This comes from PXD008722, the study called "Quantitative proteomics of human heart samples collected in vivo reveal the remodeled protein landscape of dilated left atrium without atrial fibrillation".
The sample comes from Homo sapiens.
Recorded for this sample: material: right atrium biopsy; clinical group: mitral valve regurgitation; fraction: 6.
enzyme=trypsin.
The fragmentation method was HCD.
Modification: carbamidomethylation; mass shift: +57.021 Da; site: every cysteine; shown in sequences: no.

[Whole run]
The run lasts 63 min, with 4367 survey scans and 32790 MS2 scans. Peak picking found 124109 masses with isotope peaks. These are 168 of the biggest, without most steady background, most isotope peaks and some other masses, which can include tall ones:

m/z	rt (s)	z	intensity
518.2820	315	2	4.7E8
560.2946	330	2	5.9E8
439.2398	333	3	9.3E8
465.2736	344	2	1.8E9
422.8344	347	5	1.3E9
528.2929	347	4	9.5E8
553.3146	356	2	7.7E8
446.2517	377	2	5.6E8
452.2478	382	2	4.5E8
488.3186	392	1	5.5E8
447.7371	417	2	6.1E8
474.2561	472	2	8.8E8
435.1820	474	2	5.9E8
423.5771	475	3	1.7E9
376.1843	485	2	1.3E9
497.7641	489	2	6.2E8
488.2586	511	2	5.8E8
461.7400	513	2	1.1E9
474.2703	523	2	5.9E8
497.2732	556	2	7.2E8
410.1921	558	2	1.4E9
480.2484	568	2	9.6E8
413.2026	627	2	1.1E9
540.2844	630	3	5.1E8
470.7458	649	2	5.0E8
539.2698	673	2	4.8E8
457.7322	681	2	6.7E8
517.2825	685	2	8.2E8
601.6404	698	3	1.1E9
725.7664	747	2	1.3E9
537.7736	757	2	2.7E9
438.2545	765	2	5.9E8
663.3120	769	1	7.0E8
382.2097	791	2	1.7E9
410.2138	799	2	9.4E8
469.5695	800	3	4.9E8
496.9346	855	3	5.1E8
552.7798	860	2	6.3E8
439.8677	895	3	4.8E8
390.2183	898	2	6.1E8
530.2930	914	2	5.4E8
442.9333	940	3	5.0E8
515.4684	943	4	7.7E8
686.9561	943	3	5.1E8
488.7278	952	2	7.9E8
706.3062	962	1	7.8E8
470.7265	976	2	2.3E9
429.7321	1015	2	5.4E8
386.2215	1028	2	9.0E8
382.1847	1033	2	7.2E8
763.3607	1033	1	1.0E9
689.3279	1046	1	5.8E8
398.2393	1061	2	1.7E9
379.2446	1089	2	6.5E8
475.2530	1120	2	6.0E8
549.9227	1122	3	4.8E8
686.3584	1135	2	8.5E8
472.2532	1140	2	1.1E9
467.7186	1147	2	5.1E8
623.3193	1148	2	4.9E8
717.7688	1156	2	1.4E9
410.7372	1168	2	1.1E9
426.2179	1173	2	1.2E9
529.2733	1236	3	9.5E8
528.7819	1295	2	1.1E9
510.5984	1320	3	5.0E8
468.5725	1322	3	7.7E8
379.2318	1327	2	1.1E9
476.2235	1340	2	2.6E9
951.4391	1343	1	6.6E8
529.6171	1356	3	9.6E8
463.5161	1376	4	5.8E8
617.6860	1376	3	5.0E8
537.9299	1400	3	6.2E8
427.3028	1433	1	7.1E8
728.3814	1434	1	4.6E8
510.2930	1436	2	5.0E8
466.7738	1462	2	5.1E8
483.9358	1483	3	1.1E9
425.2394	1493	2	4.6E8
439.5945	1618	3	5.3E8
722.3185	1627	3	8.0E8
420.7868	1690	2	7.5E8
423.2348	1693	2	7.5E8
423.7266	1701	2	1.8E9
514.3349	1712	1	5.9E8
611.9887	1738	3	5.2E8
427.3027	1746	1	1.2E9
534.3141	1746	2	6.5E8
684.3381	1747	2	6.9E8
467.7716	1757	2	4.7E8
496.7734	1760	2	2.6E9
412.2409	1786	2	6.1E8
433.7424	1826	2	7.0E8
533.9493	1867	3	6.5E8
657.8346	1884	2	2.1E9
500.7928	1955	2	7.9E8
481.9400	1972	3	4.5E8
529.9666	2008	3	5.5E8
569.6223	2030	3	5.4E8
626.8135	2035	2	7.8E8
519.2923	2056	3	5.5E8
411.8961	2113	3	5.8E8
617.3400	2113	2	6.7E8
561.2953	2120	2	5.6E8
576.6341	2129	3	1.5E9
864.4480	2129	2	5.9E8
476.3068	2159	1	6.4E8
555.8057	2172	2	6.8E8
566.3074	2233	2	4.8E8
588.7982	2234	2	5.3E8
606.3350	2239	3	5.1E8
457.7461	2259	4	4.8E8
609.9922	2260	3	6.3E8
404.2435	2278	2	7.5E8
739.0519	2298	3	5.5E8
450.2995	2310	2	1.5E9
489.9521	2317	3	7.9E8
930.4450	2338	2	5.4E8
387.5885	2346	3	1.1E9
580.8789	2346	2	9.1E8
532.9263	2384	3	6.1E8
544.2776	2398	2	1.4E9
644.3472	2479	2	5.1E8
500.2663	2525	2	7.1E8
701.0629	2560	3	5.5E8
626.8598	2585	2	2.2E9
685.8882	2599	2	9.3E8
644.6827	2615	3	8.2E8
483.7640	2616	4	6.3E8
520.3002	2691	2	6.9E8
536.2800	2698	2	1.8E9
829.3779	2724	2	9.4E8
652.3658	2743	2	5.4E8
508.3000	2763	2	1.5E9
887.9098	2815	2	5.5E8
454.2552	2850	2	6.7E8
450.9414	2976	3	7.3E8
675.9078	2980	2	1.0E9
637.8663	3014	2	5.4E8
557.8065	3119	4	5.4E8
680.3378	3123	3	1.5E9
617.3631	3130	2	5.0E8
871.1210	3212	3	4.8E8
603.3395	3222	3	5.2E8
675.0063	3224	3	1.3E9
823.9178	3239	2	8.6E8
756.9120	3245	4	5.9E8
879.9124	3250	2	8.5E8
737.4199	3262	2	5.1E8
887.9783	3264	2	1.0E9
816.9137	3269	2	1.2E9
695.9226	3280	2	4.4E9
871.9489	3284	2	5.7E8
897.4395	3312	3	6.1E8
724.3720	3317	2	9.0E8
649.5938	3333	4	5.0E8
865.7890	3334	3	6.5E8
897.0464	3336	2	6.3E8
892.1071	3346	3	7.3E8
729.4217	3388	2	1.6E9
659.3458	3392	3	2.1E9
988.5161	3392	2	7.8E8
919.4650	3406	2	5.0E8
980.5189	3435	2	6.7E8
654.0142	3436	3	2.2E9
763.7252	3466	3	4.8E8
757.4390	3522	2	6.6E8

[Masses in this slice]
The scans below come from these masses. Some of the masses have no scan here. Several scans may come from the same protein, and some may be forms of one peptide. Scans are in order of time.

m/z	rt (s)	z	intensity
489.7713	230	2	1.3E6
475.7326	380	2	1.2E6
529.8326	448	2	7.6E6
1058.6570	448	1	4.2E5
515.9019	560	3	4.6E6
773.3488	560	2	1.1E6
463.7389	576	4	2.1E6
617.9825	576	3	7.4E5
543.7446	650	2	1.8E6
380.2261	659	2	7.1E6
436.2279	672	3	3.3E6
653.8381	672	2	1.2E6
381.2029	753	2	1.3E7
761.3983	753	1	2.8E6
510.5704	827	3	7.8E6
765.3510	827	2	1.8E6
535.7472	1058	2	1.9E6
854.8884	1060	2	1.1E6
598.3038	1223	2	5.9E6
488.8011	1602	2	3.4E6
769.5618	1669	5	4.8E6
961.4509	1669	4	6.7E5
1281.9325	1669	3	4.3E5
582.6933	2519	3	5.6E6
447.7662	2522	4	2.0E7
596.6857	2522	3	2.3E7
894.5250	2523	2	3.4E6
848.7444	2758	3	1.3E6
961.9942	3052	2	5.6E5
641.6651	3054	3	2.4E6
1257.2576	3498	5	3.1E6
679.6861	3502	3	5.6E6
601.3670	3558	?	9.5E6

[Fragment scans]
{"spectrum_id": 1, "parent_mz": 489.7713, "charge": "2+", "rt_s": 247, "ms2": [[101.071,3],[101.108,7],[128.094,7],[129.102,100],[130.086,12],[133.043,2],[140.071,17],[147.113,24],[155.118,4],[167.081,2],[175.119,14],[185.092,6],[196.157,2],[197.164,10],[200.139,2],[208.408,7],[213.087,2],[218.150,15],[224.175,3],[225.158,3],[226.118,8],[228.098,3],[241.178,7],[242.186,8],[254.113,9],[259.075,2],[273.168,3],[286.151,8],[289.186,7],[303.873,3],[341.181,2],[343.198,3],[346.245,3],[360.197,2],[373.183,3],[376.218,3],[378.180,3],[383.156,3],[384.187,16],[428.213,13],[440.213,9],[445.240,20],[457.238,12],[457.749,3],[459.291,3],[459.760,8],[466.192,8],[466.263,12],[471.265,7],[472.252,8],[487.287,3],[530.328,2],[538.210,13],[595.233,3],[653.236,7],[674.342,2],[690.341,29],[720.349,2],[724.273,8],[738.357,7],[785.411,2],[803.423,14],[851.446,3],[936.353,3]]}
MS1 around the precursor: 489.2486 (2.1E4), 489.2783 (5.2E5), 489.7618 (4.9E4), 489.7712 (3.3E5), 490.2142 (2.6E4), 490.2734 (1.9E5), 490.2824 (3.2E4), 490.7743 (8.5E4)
Assignment: unassigned

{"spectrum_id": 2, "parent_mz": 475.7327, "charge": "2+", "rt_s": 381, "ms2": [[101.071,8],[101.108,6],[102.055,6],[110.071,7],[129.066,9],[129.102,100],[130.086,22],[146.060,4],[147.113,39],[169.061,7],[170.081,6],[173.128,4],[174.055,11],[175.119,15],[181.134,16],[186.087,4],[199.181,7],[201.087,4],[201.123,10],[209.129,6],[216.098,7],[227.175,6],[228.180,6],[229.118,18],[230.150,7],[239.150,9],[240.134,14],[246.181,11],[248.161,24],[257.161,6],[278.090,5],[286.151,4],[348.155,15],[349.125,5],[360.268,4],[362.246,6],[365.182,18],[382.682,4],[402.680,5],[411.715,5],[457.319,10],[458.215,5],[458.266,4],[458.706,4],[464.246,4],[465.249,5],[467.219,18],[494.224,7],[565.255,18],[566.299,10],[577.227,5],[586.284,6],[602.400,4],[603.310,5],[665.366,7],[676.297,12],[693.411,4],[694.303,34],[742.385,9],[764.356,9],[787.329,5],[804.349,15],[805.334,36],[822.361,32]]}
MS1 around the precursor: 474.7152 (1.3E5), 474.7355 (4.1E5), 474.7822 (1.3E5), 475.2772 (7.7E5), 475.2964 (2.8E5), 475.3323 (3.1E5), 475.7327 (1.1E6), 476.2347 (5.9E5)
Assignment: KQEAEW[Dioxidation]K (0.90)
Assigned peaks: 147.113 y1, 365.182 y2, 494.224 y3, 565.255 y4, 694.303 y5, 822.361 y6, 257.161 b2, 586.284 b5, 804.349 b6, 402.680 b6 2+, 129.102 y1-H2O, 130.086 y1-NH3, 348.155 y2-NH3, 676.297 y5-H2O, 805.334 y6-NH3, 239.150 b2-H2O, 240.134 b2-NH3, 787.329 b6-NH3, 101.108 a1, 467.219 p-NH3 2+, 201.087 EA internal, 101.071 imm(Q), 102.055 imm(E)

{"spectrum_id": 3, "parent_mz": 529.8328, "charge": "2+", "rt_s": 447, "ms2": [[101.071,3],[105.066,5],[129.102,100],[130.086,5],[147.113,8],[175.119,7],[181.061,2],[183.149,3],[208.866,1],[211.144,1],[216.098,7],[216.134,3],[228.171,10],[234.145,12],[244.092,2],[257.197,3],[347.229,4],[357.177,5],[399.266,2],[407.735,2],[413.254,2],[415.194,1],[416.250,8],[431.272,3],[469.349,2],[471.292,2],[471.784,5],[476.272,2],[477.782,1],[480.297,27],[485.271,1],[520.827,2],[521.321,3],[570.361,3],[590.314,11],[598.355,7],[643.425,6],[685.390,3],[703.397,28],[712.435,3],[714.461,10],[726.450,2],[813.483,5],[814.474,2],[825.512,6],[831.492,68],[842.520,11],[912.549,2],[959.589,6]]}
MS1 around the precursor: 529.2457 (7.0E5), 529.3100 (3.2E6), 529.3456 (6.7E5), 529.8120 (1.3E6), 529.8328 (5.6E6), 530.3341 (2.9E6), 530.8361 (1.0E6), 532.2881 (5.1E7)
Assignment: VKKLNEISK (0.99)
Assigned peaks: 147.113 y1, 234.145 y2, 347.229 y3, 476.272 y4, 590.314 y5, 703.397 y6, 831.492 y7, 416.250 y7 2+, 959.589 y8, 480.297 y8 2+, 228.171 b2, 469.349 b4, 712.435 b6, 825.512 b7, 912.549 b8, 129.102 y1-H2O, 130.086 y1-NH3, 216.134 y2-H2O, 685.390 y6-H2O, 813.483 y7-H2O, 407.735 y7-NH3 2+, 471.292 y8-H2O 2+, 471.784 y8-NH3 2+, 211.144 b2-NH3, 520.827 p-H2O 2+, 521.321 p-NH3 2+, 244.092 NE internal, 257.197 KK internal, 357.177 LNE internal, 485.271 KLNE internal
Probably co-isolated: SQQALVQKR/2 at m/z 529.31, with 175.119 y1, 216.098 b2, 415.194 b4, 431.272 y3, 643.425 y5, 714.461 y6, 842.520 y7

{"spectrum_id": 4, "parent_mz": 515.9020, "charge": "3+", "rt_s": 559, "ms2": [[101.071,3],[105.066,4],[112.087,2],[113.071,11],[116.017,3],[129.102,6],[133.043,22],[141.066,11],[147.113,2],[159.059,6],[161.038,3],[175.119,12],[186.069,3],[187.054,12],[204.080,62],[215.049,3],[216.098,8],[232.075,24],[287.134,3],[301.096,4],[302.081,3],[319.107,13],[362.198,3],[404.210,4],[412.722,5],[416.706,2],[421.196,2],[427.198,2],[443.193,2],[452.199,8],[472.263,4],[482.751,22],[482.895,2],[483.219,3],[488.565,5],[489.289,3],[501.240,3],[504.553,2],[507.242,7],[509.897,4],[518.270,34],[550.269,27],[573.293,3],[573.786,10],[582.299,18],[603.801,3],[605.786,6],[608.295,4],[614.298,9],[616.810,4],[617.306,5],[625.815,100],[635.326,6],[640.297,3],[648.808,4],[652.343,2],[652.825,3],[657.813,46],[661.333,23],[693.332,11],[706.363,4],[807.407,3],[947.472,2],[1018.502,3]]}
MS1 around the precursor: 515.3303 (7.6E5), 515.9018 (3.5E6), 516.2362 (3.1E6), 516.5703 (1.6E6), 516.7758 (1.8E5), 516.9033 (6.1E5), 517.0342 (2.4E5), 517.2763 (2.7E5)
Assignment: CASQAGM[Oxidation]TAYGTRR (0.85); or another sequence or form (0.15)
Assigned peaks: 175.119 y1, 489.289 y4, 362.198 y6 2+, 412.722 y7 2+, 550.269 y10 2+, 614.298 y11 2+, 657.813 y12 2+, 693.332 y13 2+, 232.075 b2, 319.107 b3, 472.263 y4-NH3, 635.326 y5-NH3, 706.363 y6-NH3, 807.407 y7-NH3, 404.210 y7-NH3 2+, 518.270 y10-CH4SO 2+, 582.299 y11-CH4SO 2+, 605.786 y11-NH3 2+, 625.815 y12-CH4SO 2+, 648.808 y12-H2O 2+, 661.333 y13-CH4SO 2+, 301.096 b3-H2O, 133.043 a1, 204.080 a2, 509.897 p-H2O 3+, 216.098 SQ internal, 287.134 ASQ internal, 101.071 imm(Q), 112.087 imm(R-NH3)

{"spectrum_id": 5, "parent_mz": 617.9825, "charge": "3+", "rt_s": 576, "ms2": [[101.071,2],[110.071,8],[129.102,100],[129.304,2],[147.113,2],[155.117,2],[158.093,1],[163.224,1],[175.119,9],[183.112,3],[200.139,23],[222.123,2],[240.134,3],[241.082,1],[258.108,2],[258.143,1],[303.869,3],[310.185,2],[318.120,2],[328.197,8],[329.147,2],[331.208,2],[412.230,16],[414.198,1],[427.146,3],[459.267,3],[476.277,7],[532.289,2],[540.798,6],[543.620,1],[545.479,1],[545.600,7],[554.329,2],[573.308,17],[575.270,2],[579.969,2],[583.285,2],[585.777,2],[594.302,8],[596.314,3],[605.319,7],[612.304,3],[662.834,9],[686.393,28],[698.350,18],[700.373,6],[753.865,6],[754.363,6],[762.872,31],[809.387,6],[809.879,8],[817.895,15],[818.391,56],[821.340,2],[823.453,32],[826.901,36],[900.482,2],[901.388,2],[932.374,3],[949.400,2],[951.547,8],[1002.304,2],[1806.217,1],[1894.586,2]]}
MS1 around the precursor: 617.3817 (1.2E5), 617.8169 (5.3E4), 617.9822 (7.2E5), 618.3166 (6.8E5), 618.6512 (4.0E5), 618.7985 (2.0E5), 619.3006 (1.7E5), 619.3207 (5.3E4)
Assignment: AKQEADEEKHLNQGVR (0.99)
Assigned peaks: 175.119 y1, 331.208 y3, 459.267 y4, 573.308 y5, 686.393 y6, 823.453 y7, 412.230 y7 2+, 951.547 y8, 476.277 y8 2+, 540.798 y9 2+, 605.319 y10 2+, 662.834 y11 2+, 698.350 y12 2+, 762.872 y13 2+, 826.901 y14 2+, 594.302 y15 3+, 200.139 b2, 328.197 b3, 901.388 b8, 158.093 y1-NH3, 532.289 y9-NH3 2+, 596.314 y10-H2O 2+, 753.865 y13-H2O 2+, 754.363 y13-NH3 2+, 817.895 y14-H2O 2+, 818.391 y14-NH3 2+, 183.112 b2-NH3, 310.185 b3-H2O, 612.304 p-NH3 3+, 240.134 EK-H2O internal, 258.108 QE internal, 258.143 EK internal, 329.147 QEA internal, 101.071 imm(Q), 110.071 imm(H)

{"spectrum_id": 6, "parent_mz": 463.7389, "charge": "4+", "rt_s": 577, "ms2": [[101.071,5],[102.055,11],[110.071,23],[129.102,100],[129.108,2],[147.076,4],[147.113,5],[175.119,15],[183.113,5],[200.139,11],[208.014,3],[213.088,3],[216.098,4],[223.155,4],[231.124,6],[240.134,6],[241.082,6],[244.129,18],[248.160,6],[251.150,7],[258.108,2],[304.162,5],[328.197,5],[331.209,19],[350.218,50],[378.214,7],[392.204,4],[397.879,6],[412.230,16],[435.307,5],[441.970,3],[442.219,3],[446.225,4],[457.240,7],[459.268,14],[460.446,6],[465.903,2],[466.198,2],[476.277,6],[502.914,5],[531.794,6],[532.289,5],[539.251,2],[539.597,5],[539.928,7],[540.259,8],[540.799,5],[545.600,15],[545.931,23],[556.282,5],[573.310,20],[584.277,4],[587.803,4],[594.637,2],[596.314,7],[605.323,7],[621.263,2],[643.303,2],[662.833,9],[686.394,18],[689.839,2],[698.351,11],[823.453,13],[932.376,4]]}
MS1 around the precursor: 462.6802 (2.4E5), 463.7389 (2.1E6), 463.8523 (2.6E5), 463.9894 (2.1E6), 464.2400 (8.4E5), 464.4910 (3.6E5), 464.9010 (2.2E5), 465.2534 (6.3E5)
Same neutral mass as scan 5, in a different charge state and at about the same time. Shared peaks include scan 5's y6, y7, y7 2+, y8 2+, y9 2+, y10 2+, y11 2+ and y12 2+.
Assignment: AKQEADEEKHLNQGVR (0.98)
Assigned peaks: 175.119 y1, 331.209 y3, 459.268 y4, 573.310 y5, 686.394 y6, 823.453 y7, 412.230 y7 2+, 476.277 y8 2+, 540.799 y9 2+, 605.323 y10 2+, 662.833 y11 2+, 698.351 y12 2+, 465.903 y12 3+, 200.139 b2, 328.197 b3, 457.240 b4, 643.303 b6, 556.282 y5-NH3, 531.794 y9-H2O 2+, 532.289 y9-NH3 2+, 596.314 y10-H2O 2+, 689.839 y12-NH3 2+, 183.113 b2-NH3, 101.071 imm(Q), 102.055 imm(E), 110.071 imm(H)

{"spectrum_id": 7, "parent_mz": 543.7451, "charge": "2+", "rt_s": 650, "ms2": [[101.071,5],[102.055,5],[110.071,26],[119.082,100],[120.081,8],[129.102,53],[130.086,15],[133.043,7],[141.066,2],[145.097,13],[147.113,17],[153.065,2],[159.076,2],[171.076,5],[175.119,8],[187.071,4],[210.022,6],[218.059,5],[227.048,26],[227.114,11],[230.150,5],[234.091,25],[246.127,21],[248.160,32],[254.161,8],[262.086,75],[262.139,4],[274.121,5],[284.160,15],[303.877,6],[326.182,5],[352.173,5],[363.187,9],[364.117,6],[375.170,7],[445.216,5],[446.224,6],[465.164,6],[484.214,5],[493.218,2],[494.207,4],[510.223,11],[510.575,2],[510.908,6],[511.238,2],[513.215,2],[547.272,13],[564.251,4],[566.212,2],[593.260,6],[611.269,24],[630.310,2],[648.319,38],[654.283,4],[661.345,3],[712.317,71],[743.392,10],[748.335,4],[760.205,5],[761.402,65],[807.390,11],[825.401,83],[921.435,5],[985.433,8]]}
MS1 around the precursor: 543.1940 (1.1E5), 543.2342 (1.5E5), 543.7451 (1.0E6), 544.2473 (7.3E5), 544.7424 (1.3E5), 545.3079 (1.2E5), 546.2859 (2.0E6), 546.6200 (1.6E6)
Assignment: TCLTTM[Oxidation]DTK (0.99)
Assigned peaks: 147.113 y1, 248.160 y2, 363.187 y3, 510.223 y4, 611.269 y5, 712.317 y6, 825.401 y7, 985.433 y8, 493.218 y8 2+, 262.086 b2, 375.170 b3, 129.102 y1-H2O, 130.086 y1-NH3, 230.150 y2-H2O, 446.224 y4-CH4SO, 547.272 y5-CH4SO, 593.260 y5-H2O, 648.319 y6-CH4SO, 761.402 y7-CH4SO, 807.390 y7-H2O, 921.435 y8-CH4SO, 484.214 y8-H2O 2+, 234.091 a2, 246.127 CL-CO internal, 274.121 CL internal, 364.117 TM[Oxidation]D internal, 465.164 TTM[Oxidation]D internal, 133.043 imm(C(cam))

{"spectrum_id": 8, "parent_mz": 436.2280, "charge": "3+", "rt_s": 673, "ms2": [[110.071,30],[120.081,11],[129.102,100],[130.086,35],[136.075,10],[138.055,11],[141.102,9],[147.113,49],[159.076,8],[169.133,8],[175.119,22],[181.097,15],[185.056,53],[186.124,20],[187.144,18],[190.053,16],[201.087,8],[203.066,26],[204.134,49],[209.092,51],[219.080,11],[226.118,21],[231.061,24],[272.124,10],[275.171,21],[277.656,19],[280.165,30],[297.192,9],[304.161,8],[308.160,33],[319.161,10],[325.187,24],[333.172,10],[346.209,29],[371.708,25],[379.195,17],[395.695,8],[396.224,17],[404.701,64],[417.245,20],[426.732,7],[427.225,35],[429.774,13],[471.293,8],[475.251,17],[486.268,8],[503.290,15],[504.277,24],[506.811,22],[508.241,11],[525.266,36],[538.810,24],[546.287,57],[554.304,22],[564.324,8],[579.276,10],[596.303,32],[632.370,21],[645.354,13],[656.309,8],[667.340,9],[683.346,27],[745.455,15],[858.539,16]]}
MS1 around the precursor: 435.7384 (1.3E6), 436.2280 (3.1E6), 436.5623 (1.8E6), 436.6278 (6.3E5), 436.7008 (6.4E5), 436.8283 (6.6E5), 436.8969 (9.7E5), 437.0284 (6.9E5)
Assignment: DDAM[Oxidation]LLKGKGDK (0.98)
Assigned peaks: 147.113 y1, 319.161 y3, 504.277 y5, 632.370 y6, 745.455 y7, 858.539 y8, 429.774 y8 2+, 503.290 y9 2+, 538.810 y10 2+, 231.061 b2, 129.102 y1-H2O, 130.086 y1-NH3, 486.268 y5-H2O, 471.293 y9-CH4SO 2+, 506.811 y10-CH4SO 2+, 203.066 a2

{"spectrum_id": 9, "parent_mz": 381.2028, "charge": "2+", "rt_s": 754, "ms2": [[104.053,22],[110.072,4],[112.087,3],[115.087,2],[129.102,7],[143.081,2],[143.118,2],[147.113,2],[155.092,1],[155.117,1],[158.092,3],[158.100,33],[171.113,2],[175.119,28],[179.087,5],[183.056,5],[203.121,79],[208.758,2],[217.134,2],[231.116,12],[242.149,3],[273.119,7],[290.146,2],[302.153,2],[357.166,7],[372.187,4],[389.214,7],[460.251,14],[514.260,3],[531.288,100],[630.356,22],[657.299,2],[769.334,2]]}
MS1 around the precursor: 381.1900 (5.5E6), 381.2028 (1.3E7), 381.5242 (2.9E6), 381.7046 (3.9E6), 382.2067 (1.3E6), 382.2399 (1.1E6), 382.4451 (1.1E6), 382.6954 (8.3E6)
Assignment: MVAAVDR (0.99)
Assigned peaks: 175.119 y1, 290.146 y2, 389.214 y3, 460.251 y4, 531.288 y5, 630.356 y6, 231.116 b2, 302.153 b3, 158.092 y1-NH3, 273.119 y2-NH3, 372.187 y3-NH3, 514.260 y5-NH3, 203.121 a2, 115.087 AA-CO internal, 143.081 AA internal, 143.118 VA-CO internal, 171.113 VA internal, 242.149 VAA internal, 104.053 imm(M), 112.087 imm(R-NH3)

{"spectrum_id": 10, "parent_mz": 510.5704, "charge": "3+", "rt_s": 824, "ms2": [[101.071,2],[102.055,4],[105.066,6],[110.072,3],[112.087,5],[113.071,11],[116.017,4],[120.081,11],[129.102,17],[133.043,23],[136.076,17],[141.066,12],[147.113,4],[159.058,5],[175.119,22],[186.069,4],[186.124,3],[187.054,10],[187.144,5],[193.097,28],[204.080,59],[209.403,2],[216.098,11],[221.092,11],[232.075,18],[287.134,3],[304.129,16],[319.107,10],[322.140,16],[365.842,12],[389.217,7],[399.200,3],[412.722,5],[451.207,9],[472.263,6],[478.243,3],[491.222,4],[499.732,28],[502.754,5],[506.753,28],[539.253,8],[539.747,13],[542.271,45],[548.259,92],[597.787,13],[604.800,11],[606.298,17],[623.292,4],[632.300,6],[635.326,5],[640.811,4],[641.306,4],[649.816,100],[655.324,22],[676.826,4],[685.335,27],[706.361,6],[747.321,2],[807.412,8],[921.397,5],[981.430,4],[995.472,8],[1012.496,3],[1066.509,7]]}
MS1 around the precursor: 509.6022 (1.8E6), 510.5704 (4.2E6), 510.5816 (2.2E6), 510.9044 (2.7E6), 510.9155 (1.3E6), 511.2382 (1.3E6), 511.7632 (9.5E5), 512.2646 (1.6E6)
Compared with scan 4, this peptide measures about 15.99 Da lighter. Recurring here: that scan's b2, b3, y1 and y7 2+. Moved by the same mass, divided by the ion's charge: scan 4's y10 2+ to 542.271, y11 2+ to 606.298, y12 2+ to 649.816, y13 2+ to 685.335.
Assignment: CASQAGMTAYGTRR (0.99)
Assigned peaks: 175.119 y1, 412.722 y7 2+, 478.243 y8 2+, 1012.496 y9, 506.753 y9 2+, 542.271 y10 2+, 606.298 y11 2+, 649.816 y12 2+, 685.335 y13 2+, 232.075 b2, 319.107 b3, 472.263 y4-NH3, 635.326 y5-NH3, 706.361 y6-NH3, 807.412 y7-NH3, 995.472 y9-NH3, 1066.509 y10-NH3, 597.787 y11-NH3 2+, 640.811 y12-H2O 2+, 641.306 y12-NH3 2+, 676.826 y13-NH3 2+, 133.043 a1, 204.080 a2, 193.097 YG-CO internal, 216.098 SQ internal, 221.092 YG internal, 287.134 ASQ internal, 304.129 YGT-H2O internal, 322.140 YGT internal, 101.071 imm(Q), 112.087 imm(R-NH3), 136.076 imm(Y)

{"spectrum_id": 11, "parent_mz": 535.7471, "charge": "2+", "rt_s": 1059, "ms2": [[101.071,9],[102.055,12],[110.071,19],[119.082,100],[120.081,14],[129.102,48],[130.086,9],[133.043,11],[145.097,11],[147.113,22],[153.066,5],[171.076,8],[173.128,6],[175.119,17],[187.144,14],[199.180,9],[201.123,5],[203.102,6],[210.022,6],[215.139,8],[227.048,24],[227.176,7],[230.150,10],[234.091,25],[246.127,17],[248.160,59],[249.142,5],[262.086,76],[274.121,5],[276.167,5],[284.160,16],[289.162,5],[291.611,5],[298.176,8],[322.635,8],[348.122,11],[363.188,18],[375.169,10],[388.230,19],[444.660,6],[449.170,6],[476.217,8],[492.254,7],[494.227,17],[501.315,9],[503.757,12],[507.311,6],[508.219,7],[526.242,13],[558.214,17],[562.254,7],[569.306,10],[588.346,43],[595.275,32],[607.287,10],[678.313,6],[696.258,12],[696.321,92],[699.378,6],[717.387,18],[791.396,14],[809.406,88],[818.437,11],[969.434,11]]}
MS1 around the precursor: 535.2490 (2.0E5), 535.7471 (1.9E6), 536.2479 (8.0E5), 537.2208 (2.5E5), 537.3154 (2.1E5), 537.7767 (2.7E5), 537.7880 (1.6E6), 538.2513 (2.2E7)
Against scan 7, the neutral mass is about 16.00 Da lighter. Recurring here: that scan's b2, b3, y1, y2 and y3. Shifted by that mass: scan 7's y4 to 494.227, y5 to 595.275, y6 to 696.321, y7 to 809.406, y8 to 969.434.
Assignment: TCLTTMDTK (0.99)
Assigned peaks: 147.113 y1, 248.160 y2, 363.188 y3, 494.227 y4, 595.275 y5, 696.321 y6, 809.406 y7, 969.434 y8, 262.086 b2, 375.169 b3, 476.217 b4, 129.102 y1-H2O, 130.086 y1-NH3, 230.150 y2-H2O, 678.313 y6-H2O, 791.396 y7-H2O, 234.091 a2, 187.144 LT-CO internal, 203.102 TT internal, 215.139 LT internal, 246.127 CL-CO internal, 274.121 CL internal, 348.122 TMD internal, 449.170 TTMD internal, 133.043 imm(C(cam))

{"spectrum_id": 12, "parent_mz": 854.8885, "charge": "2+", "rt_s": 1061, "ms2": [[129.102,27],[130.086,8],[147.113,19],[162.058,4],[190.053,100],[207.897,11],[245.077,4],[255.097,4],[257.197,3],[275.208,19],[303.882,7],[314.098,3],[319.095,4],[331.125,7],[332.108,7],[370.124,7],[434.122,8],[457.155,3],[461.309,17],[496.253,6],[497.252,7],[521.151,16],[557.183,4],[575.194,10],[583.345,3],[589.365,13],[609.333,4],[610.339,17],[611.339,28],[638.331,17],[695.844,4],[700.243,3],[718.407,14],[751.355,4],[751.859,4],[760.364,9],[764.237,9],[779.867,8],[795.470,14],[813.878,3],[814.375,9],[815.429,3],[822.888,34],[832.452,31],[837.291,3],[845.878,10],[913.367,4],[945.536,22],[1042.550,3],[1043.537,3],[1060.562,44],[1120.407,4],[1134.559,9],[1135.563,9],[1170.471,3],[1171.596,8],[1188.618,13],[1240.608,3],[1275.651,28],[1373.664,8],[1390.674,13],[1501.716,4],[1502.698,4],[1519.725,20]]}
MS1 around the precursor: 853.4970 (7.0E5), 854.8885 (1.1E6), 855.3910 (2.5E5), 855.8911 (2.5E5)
Assignment: [Acetyl]-M[Oxidation]EDSQDLNEQSVKK (0.99)
Assigned peaks: 147.113 y1, 275.208 y2, 461.309 y4, 589.365 y5, 718.407 y6, 832.452 y7, 945.536 y8, 1060.562 y9, 1188.618 y10, 1275.651 y11, 638.331 y11 2+, 1390.674 y12, 695.844 y12 2+, 1519.725 y13, 760.364 y13 2+, 190.053 b1, 319.095 b2, 434.122 b3, 521.151 b4, 764.237 b6, 1120.407 b9, 129.102 y1-H2O, 130.086 y1-NH3, 257.197 y2-H2O, 815.429 y7-NH3, 1042.550 y9-H2O, 1043.537 y9-NH3, 1171.596 y10-NH3, 1373.664 y12-NH3, 1501.716 y13-H2O, 1502.698 y13-NH3, 751.355 y13-H2O 2+, 255.097 b2-CH4SO, 370.124 b3-CH4SO, 457.155 b4-CH4SO, 700.243 b6-CH4SO, 162.058 a1, 822.888 p-CH4SO 2+, 845.878 p-H2O 2+, 245.077 ED internal, 314.098 EDS-H2O internal, 331.125 DSQ internal, 332.108 EDS internal, 751.859 y13-H2O 2+ isotope

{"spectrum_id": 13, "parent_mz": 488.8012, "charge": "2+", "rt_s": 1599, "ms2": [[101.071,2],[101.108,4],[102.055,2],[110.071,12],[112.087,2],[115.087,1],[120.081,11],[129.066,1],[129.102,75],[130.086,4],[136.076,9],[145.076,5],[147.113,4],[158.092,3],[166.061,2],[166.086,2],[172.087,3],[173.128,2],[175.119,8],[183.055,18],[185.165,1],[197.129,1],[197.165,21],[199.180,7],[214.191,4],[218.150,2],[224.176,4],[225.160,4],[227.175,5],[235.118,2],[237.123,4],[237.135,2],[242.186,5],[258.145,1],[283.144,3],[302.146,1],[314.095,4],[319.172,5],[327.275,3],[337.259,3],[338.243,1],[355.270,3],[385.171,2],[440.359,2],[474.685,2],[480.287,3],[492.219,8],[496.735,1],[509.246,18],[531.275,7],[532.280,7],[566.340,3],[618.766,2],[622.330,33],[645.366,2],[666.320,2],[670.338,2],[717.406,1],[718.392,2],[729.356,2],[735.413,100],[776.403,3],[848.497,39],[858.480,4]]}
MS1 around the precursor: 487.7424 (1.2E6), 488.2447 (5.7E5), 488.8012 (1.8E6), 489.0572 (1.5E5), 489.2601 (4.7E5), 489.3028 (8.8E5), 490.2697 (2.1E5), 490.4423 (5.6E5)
Assignment: KILIW[Trp->Kynurenin]SGR (0.90)
Assigned peaks: 175.119 y1, 319.172 y3, 509.246 y4, 622.330 y5, 735.413 y6, 848.497 y7, 242.186 b2, 355.270 b3, 158.092 y1-NH3, 302.146 y3-NH3, 492.219 y4-NH3, 717.406 y6-H2O, 718.392 y6-NH3, 224.176 b2-H2O, 225.160 b2-NH3, 337.259 b3-H2O, 338.243 b3-NH3, 101.108 a1, 214.191 a2, 327.275 a3, 480.287 p-NH3 2+, 199.180 IL-CO internal, 227.175 IL internal, 112.087 imm(R-NH3)

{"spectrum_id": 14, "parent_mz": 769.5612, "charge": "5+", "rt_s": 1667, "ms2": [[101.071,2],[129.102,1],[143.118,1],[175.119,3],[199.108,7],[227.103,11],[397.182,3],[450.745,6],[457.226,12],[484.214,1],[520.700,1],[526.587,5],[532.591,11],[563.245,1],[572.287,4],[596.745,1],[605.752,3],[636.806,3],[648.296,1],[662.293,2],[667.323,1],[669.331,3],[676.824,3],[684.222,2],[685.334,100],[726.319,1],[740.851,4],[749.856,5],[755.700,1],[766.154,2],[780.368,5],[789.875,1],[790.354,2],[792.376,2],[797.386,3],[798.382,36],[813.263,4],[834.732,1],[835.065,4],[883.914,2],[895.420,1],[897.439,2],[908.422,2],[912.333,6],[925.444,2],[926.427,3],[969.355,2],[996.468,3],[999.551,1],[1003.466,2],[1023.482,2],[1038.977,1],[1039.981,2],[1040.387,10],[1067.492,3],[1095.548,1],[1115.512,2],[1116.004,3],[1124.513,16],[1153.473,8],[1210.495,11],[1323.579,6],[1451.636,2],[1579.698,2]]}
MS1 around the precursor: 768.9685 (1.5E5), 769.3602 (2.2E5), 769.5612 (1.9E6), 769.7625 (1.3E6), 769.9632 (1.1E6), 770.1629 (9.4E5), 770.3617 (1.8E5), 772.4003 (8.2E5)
Assignment: SDDNDHEVGALGLQQGKSPGAGNPEPEQDCAARAPVR isolated at M+1 (0.99)
Assigned peaks: 175.119 y1, 450.745 y8 2+, 572.287 y10 2+, 636.806 y11 2+, 685.334 y12 2+, 457.226 y12 3+, 749.856 y13 2+, 798.382 y14 2+, 532.591 y14 3+, 883.914 y16 2+, 996.468 y19 2+, 1039.981 y20 2+, 897.439 y26 3+, 684.222 b6, 813.263 b7, 912.333 b8, 969.355 b9, 1040.387 b10, 520.700 b10 2+, 1153.473 b11, 1210.495 b12, 605.752 b12 2+, 1323.579 b13, 662.293 b13 2+, 1451.636 b14, 726.319 b14 2+, 1579.698 b15, 790.354 b15 2+, 926.427 b18 2+, 1003.466 b20 2+, 1038.977 b21 2+, 1067.492 b22 2+, 1124.513 b23 2+, 676.824 y12-NH3 2+, 740.851 y13-H2O 2+, 789.875 y14-NH3 2+, 596.745 b12-H2O 2+, 1115.512 b23-H2O 2+, 1116.004 b23-NH3 2+, 199.108 PE-CO internal, 227.103 PE internal, 397.182 PGAGN internal, 101.071 imm(Q)

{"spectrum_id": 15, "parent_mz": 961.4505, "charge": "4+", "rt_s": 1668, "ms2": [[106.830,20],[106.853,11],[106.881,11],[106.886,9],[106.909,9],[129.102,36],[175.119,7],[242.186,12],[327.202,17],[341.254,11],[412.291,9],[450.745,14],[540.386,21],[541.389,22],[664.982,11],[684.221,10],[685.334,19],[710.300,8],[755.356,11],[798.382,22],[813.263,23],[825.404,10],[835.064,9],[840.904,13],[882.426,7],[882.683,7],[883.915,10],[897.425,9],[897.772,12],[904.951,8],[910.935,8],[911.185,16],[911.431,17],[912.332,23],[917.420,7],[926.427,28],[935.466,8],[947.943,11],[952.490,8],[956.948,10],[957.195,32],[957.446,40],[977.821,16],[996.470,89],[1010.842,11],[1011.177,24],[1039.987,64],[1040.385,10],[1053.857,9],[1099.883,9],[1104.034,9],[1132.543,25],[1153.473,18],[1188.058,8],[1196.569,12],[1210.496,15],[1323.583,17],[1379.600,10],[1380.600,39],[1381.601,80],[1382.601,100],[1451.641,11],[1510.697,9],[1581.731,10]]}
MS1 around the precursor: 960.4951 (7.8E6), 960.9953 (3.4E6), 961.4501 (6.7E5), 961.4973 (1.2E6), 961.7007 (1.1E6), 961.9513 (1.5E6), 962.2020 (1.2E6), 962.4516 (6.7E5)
Assignment: SDDNDHEVGALGLQQGKSPGAGNPEPEQDCAARAPVR (0.99)
Assigned peaks: 175.119 y1, 450.745 y8 2+, 685.334 y12 2+, 798.382 y14 2+, 883.915 y16 2+, 947.943 y18 2+, 996.470 y19 2+, 1039.987 y20 2+, 1104.034 y21 2+, 1132.543 y22 2+, 1196.569 y23 2+, 977.821 y29 3+, 1010.842 y30 3+, 1053.857 y31 3+, 910.935 y35 4+, 684.221 b6, 813.263 b7, 912.332 b8, 1040.385 b10, 1153.473 b11, 1210.496 b12, 1323.583 b13, 1451.641 b14, 926.427 b18 2+, 1188.058 y23-NH3 2+, 917.420 b18-H2O 2+, 956.948 p-H2O 4+, 957.195 p-NH3 4+, 911.185 y35 4+ isotope, 911.431 y35 4+ 2nd isotope, 957.446 p-NH3 4+ isotope, 1011.177 y30 3+ isotope

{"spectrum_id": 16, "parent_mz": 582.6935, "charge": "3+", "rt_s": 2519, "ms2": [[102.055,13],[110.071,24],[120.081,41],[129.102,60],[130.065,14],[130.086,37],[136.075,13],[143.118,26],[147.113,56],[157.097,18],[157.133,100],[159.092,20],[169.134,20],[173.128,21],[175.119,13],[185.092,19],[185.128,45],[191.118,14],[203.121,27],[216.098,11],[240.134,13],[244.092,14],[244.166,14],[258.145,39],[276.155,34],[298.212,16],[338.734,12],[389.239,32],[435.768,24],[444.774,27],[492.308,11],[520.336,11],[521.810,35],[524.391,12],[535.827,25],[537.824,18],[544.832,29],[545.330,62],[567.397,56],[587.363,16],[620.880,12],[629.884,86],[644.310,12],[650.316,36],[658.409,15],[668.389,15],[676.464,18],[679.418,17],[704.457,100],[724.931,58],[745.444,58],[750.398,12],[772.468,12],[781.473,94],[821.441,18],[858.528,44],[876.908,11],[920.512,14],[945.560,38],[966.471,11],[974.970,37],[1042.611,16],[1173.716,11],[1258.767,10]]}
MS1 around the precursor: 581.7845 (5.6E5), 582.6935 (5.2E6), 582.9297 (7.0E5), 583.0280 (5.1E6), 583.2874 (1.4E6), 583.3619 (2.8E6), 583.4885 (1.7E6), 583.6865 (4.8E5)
Assignment: ALILRHPSLSIGVLEK (0.99)
Assigned peaks: 147.113 y1, 276.155 y2, 389.239 y3, 545.330 y5, 658.409 y6, 745.444 y7, 858.528 y8, 945.560 y9, 1042.611 y10, 521.810 y10 2+, 668.389 y12 2+, 724.931 y13 2+, 781.473 y14 2+, 185.128 b2, 298.212 b3, 567.397 b5, 704.457 b6, 444.774 b8 2+, 544.832 b10 2+, 1258.767 b12, 629.884 b12 2+, 679.418 b13 2+, 129.102 y1-H2O, 130.086 y1-NH3, 258.145 y2-H2O, 772.468 y14-H2O 2+, 435.768 b8-H2O 2+, 492.308 b9-H2O 2+, 535.827 b10-H2O 2+, 620.880 b12-H2O 2+, 157.133 a2, 676.464 a6, 157.097 GV internal, 185.092 PS internal, 520.336 ILRH internal, 102.055 imm(E), 110.071 imm(H)

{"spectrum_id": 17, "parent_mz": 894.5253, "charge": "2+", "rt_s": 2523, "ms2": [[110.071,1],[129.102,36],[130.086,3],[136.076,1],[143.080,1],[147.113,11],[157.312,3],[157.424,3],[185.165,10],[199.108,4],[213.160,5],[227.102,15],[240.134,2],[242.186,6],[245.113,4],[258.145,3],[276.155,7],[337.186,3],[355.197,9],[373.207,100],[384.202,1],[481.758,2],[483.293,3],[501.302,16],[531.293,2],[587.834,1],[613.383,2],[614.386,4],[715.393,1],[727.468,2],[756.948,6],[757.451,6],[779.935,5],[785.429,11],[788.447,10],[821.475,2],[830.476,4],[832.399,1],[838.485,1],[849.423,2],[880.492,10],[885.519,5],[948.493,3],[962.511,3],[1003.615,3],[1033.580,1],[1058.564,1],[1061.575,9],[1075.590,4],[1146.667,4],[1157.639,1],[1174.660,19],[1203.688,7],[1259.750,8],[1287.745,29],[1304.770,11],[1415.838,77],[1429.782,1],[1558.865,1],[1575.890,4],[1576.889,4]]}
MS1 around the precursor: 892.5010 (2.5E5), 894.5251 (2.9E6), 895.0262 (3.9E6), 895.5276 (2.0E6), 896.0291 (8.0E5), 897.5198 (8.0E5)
Assignment: IVPFRGDYLLLKPEK (0.99)
Assigned peaks: 147.113 y1, 276.155 y2, 373.207 y3, 501.302 y4, 614.386 y5, 727.468 y6, 1003.615 y8, 1575.890 y13, 788.447 y13 2+, 213.160 b2, 613.383 b5, 785.429 b7, 948.493 b8, 1061.575 b9, 531.293 b9 2+, 1174.660 b10, 587.834 b10 2+, 1287.745 b11, 1415.838 b12, 756.948 b13 2+, 821.475 b14 2+, 129.102 y1-H2O, 130.086 y1-NH3, 258.145 y2-H2O, 355.197 y3-H2O, 483.293 y4-H2O, 1558.865 y13-NH3, 779.935 y13-NH3 2+, 1157.639 b10-NH3, 185.165 a2, 1033.580 a9, 1146.667 a10, 1259.750 a11, 885.519 p-H2O 2+, 199.108 PE-CO internal, 227.102 PE internal, 242.186 LK internal, 136.076 imm(Y), 757.451 b13 2+ isotope, 1576.889 y13 isotope

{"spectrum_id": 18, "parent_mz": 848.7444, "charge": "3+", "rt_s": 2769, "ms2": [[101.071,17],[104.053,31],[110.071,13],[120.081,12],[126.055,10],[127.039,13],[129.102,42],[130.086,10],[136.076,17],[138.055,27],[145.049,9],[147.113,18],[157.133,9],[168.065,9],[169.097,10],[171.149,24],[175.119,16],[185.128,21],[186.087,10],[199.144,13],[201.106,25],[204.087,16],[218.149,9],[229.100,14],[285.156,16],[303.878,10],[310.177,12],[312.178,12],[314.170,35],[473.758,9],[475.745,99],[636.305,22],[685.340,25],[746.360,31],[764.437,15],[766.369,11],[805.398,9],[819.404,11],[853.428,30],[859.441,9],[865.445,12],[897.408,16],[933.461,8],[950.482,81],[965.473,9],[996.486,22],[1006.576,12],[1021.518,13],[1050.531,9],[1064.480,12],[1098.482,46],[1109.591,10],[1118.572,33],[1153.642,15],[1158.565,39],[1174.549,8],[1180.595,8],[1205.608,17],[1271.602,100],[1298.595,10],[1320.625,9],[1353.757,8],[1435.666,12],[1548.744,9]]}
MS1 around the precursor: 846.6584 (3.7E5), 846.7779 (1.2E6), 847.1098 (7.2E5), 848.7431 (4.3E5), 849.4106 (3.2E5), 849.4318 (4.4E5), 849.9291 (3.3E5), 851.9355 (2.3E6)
Assignment: MPPGAEAGSVVLDDSPAPPAPFEHR (0.99)
Assigned peaks: 175.119 y1, 312.178 y2, 685.340 y5, 853.428 y7, 950.482 y8, 475.745 y8 2+, 1021.518 y9, 1118.572 y10, 1205.608 y11, 1320.625 y12, 1435.666 y13, 1548.744 y14, 1158.565 y23 2+, 229.100 b2, 897.408 b10, 996.486 b11, 933.461 y8-NH3, 201.106 a2, 169.097 PA internal, 171.149 VV-CO internal, 199.144 VV internal, 104.053 imm(M), 110.071 imm(H), 120.081 imm(F)

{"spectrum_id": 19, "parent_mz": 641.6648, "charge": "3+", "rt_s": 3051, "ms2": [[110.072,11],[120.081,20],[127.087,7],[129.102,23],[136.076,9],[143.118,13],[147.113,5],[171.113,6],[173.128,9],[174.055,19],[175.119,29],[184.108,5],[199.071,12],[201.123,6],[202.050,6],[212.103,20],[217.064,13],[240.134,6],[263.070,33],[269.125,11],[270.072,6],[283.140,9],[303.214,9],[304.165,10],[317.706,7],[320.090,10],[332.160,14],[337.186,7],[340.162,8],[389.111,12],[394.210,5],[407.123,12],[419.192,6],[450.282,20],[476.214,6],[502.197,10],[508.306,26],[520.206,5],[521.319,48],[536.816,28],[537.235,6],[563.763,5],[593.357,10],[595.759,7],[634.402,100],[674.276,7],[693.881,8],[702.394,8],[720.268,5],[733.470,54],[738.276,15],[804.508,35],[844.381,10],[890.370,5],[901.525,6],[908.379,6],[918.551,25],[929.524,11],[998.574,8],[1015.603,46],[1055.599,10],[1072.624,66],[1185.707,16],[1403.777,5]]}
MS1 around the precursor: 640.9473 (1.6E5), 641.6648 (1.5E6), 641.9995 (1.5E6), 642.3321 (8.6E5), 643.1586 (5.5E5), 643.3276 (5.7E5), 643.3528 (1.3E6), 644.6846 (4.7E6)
Assignment: M[Oxidation]DGSIW[Dioxidation]LGPNAVLAFKR (0.90)
Assigned peaks: 175.119 y1, 303.214 y2, 450.282 y3, 521.319 y4, 634.402 y5, 317.706 y5 2+, 733.470 y6, 804.508 y7, 918.551 y8, 1015.603 y9, 508.306 y9 2+, 1072.624 y10, 536.816 y10 2+, 1185.707 y11, 593.357 y11 2+, 1403.777 y12, 702.394 y12 2+, 263.070 b2, 320.090 b3, 407.123 b4, 520.206 b5, 738.276 b6, 908.379 b8, 901.525 y8-NH3, 998.574 y9-NH3, 1055.599 y10-NH3, 693.881 y12-NH3 2+, 199.071 b2-CH4SO, 389.111 b4-H2O, 502.197 b5-H2O, 674.276 b6-CH4SO, 720.268 b6-H2O, 844.381 b8-CH4SO, 890.370 b8-H2O, 143.118 LG-CO internal, 171.113 LG internal, 173.128 SI-CO internal, 184.108 PN-CO internal, 201.123 SI internal, 212.103 PN internal, 269.125 GPN internal, 283.140 PNA internal, 304.165 IW[Dioxidation]-CO internal, 332.160 IW[Dioxidation] internal, 340.162 GPNA internal, 419.192 SIW[Dioxidation] internal, 476.214 GSIW[Dioxidation] internal, 120.081 imm(F)

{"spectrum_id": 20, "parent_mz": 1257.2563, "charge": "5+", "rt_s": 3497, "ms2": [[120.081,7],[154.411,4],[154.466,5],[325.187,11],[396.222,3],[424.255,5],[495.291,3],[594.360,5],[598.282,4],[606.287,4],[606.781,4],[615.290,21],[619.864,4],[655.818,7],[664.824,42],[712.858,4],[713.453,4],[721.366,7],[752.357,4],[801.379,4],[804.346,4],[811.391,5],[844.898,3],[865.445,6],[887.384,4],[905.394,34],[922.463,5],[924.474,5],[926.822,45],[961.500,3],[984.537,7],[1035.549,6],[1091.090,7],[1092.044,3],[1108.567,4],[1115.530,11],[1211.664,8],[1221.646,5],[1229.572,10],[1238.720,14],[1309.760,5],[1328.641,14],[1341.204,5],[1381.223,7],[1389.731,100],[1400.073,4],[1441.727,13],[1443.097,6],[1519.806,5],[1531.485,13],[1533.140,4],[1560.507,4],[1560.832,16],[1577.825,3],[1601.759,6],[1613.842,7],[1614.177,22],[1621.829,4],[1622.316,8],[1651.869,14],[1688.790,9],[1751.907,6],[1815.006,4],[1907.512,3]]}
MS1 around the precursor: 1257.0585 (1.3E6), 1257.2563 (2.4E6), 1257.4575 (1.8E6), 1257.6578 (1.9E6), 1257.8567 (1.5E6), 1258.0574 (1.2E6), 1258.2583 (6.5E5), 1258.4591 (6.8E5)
Assignment: not identified

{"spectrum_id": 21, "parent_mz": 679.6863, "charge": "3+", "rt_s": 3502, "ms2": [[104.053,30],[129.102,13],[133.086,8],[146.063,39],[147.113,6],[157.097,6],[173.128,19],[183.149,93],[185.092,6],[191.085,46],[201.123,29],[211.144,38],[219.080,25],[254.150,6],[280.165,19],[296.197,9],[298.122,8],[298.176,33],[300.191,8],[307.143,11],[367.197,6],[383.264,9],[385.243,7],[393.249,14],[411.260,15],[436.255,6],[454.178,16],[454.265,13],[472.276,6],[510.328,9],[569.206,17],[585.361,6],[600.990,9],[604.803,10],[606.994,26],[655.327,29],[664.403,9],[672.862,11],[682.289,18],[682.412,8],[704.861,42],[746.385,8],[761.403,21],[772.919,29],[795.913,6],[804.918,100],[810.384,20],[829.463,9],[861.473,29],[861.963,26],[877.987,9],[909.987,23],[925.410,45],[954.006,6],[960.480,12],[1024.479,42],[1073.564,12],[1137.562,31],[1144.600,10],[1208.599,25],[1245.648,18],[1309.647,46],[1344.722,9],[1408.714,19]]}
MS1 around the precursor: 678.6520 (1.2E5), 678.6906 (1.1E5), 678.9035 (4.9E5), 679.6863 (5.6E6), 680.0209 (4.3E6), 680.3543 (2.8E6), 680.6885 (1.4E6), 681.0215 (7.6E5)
Assignment: MSPLSIVTALVDKIDM[Oxidation]CK (0.99)
Assigned peaks: 147.113 y1, 307.143 y2, 454.178 y3, 569.206 y4, 682.289 y5, 810.384 y6, 925.410 y7, 1024.479 y8, 1137.562 y9, 1208.599 y10, 604.803 y10 2+, 1309.647 y11, 655.327 y11 2+, 1408.714 y12, 704.861 y12 2+, 761.403 y13 2+, 804.918 y14 2+, 909.987 y16 2+, 606.994 y16 3+, 219.080 b2, 129.102 y1-H2O, 746.385 y6-CH4SO, 960.480 y8-CH4SO, 1073.564 y9-CH4SO, 1144.600 y10-CH4SO, 1245.648 y11-CH4SO, 1344.722 y12-CH4SO, 672.862 y12-CH4SO 2+, 772.919 y14-CH4SO 2+, 795.913 y14-H2O 2+, 877.987 y16-CH4SO 2+, 298.122 b3-H2O, 191.085 a2, 157.097 SP-CO internal, 173.128 LS-CO internal, 183.149 PL-CO internal, 185.092 SP internal, 201.123 LS internal, 211.144 PL internal, 280.165 SPL-H2O internal, 298.176 SPL internal, 300.191 SIV internal, 385.243 IVTA internal, 411.260 PLSI internal, 510.328 PLSIV internal, 104.053 imm(M)

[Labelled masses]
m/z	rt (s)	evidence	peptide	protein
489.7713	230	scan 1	unknown	-
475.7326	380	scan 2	KQEAEW[Dioxidation]K	CLTA
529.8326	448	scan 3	VKKLNEISK	LGALS3
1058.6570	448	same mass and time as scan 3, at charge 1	VKKLNEISK	LGALS3
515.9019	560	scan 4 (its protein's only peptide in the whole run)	CASQAGM[Oxidation]TAYGTRR	CNN3 (rests on one peptide)
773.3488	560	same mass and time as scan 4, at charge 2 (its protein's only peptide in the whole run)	CASQAGM[Oxidation]TAYGTRR	CNN3 (rests on one peptide)
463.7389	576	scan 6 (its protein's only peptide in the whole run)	AKQEADEEKHLNQGVR	EPHA4 (rests on one peptide)
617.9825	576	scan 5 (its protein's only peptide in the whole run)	AKQEADEEKHLNQGVR	EPHA4 (rests on one peptide)
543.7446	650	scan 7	TCLTTM[Oxidation]DTK	MYLK3
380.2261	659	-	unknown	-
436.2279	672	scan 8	DDAM[Oxidation]LLKGKGDK	HSPD1
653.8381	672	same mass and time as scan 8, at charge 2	DDAM[Oxidation]LLKGKGDK	HSPD1
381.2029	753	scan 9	MVAAVDR	MYLK3
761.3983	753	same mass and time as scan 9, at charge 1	MVAAVDR	MYLK3
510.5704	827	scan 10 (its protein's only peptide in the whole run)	CASQAGMTAYGTRR	CNN3 (rests on one peptide)
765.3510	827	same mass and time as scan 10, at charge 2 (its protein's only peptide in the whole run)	CASQAGMTAYGTRR	CNN3 (rests on one peptide)
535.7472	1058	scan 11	TCLTTMDTK	MYLK3
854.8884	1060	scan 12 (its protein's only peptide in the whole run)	[Acetyl]-M[Oxidation]EDSQDLNEQSVKK	EYA4 (rests on one peptide)
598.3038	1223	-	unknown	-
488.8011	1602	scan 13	KILIW[Trp->Kynurenin]SGR	FAM162A
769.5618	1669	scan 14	SDDNDHEVGALGLQQGKSPGAGNPEPEQDCAARAPVR isolated at M+1	MYLK3
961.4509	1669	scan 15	SDDNDHEVGALGLQQGKSPGAGNPEPEQDCAARAPVR	MYLK3
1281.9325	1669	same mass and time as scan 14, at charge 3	SDDNDHEVGALGLQQGKSPGAGNPEPEQDCAARAPVR isolated at M+1	MYLK3
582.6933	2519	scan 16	ALILRHPSLSIGVLEK	L2HGDH
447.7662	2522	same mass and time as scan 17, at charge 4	IVPFRGDYLLLKPEK	L2HGDH
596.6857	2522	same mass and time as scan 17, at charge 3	IVPFRGDYLLLKPEK	L2HGDH
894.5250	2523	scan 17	IVPFRGDYLLLKPEK	L2HGDH
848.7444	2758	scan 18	MPPGAEAGSVVLDDSPAPPAPFEHR	MYLK3
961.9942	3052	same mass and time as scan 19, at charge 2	M[Oxidation]DGSIW[Dioxidation]LGPNAVLAFKR	L2HGDH
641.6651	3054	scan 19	M[Oxidation]DGSIW[Dioxidation]LGPNAVLAFKR	L2HGDH
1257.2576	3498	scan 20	unknown	-
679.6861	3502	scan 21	MSPLSIVTALVDKIDM[Oxidation]CK	ACOT9
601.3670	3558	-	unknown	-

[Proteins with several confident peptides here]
- Scans 7, 9, 11, 14, 15 and 18: 4 peptides of Myosin light chain kinase 3 (MYLK3, Q32MK0). These scans cover residues 20-28, 117-123, 433-469 and 476-500 of its 819 residues.
- Scans 16, 17 and 19: 3 peptides of L-2-hydroxyglutarate dehydrogenase, mitochondrial (L2HGDH, Q9H9P8). These scans cover residues 66-81, 278-292 and 319-335 of its 463 residues.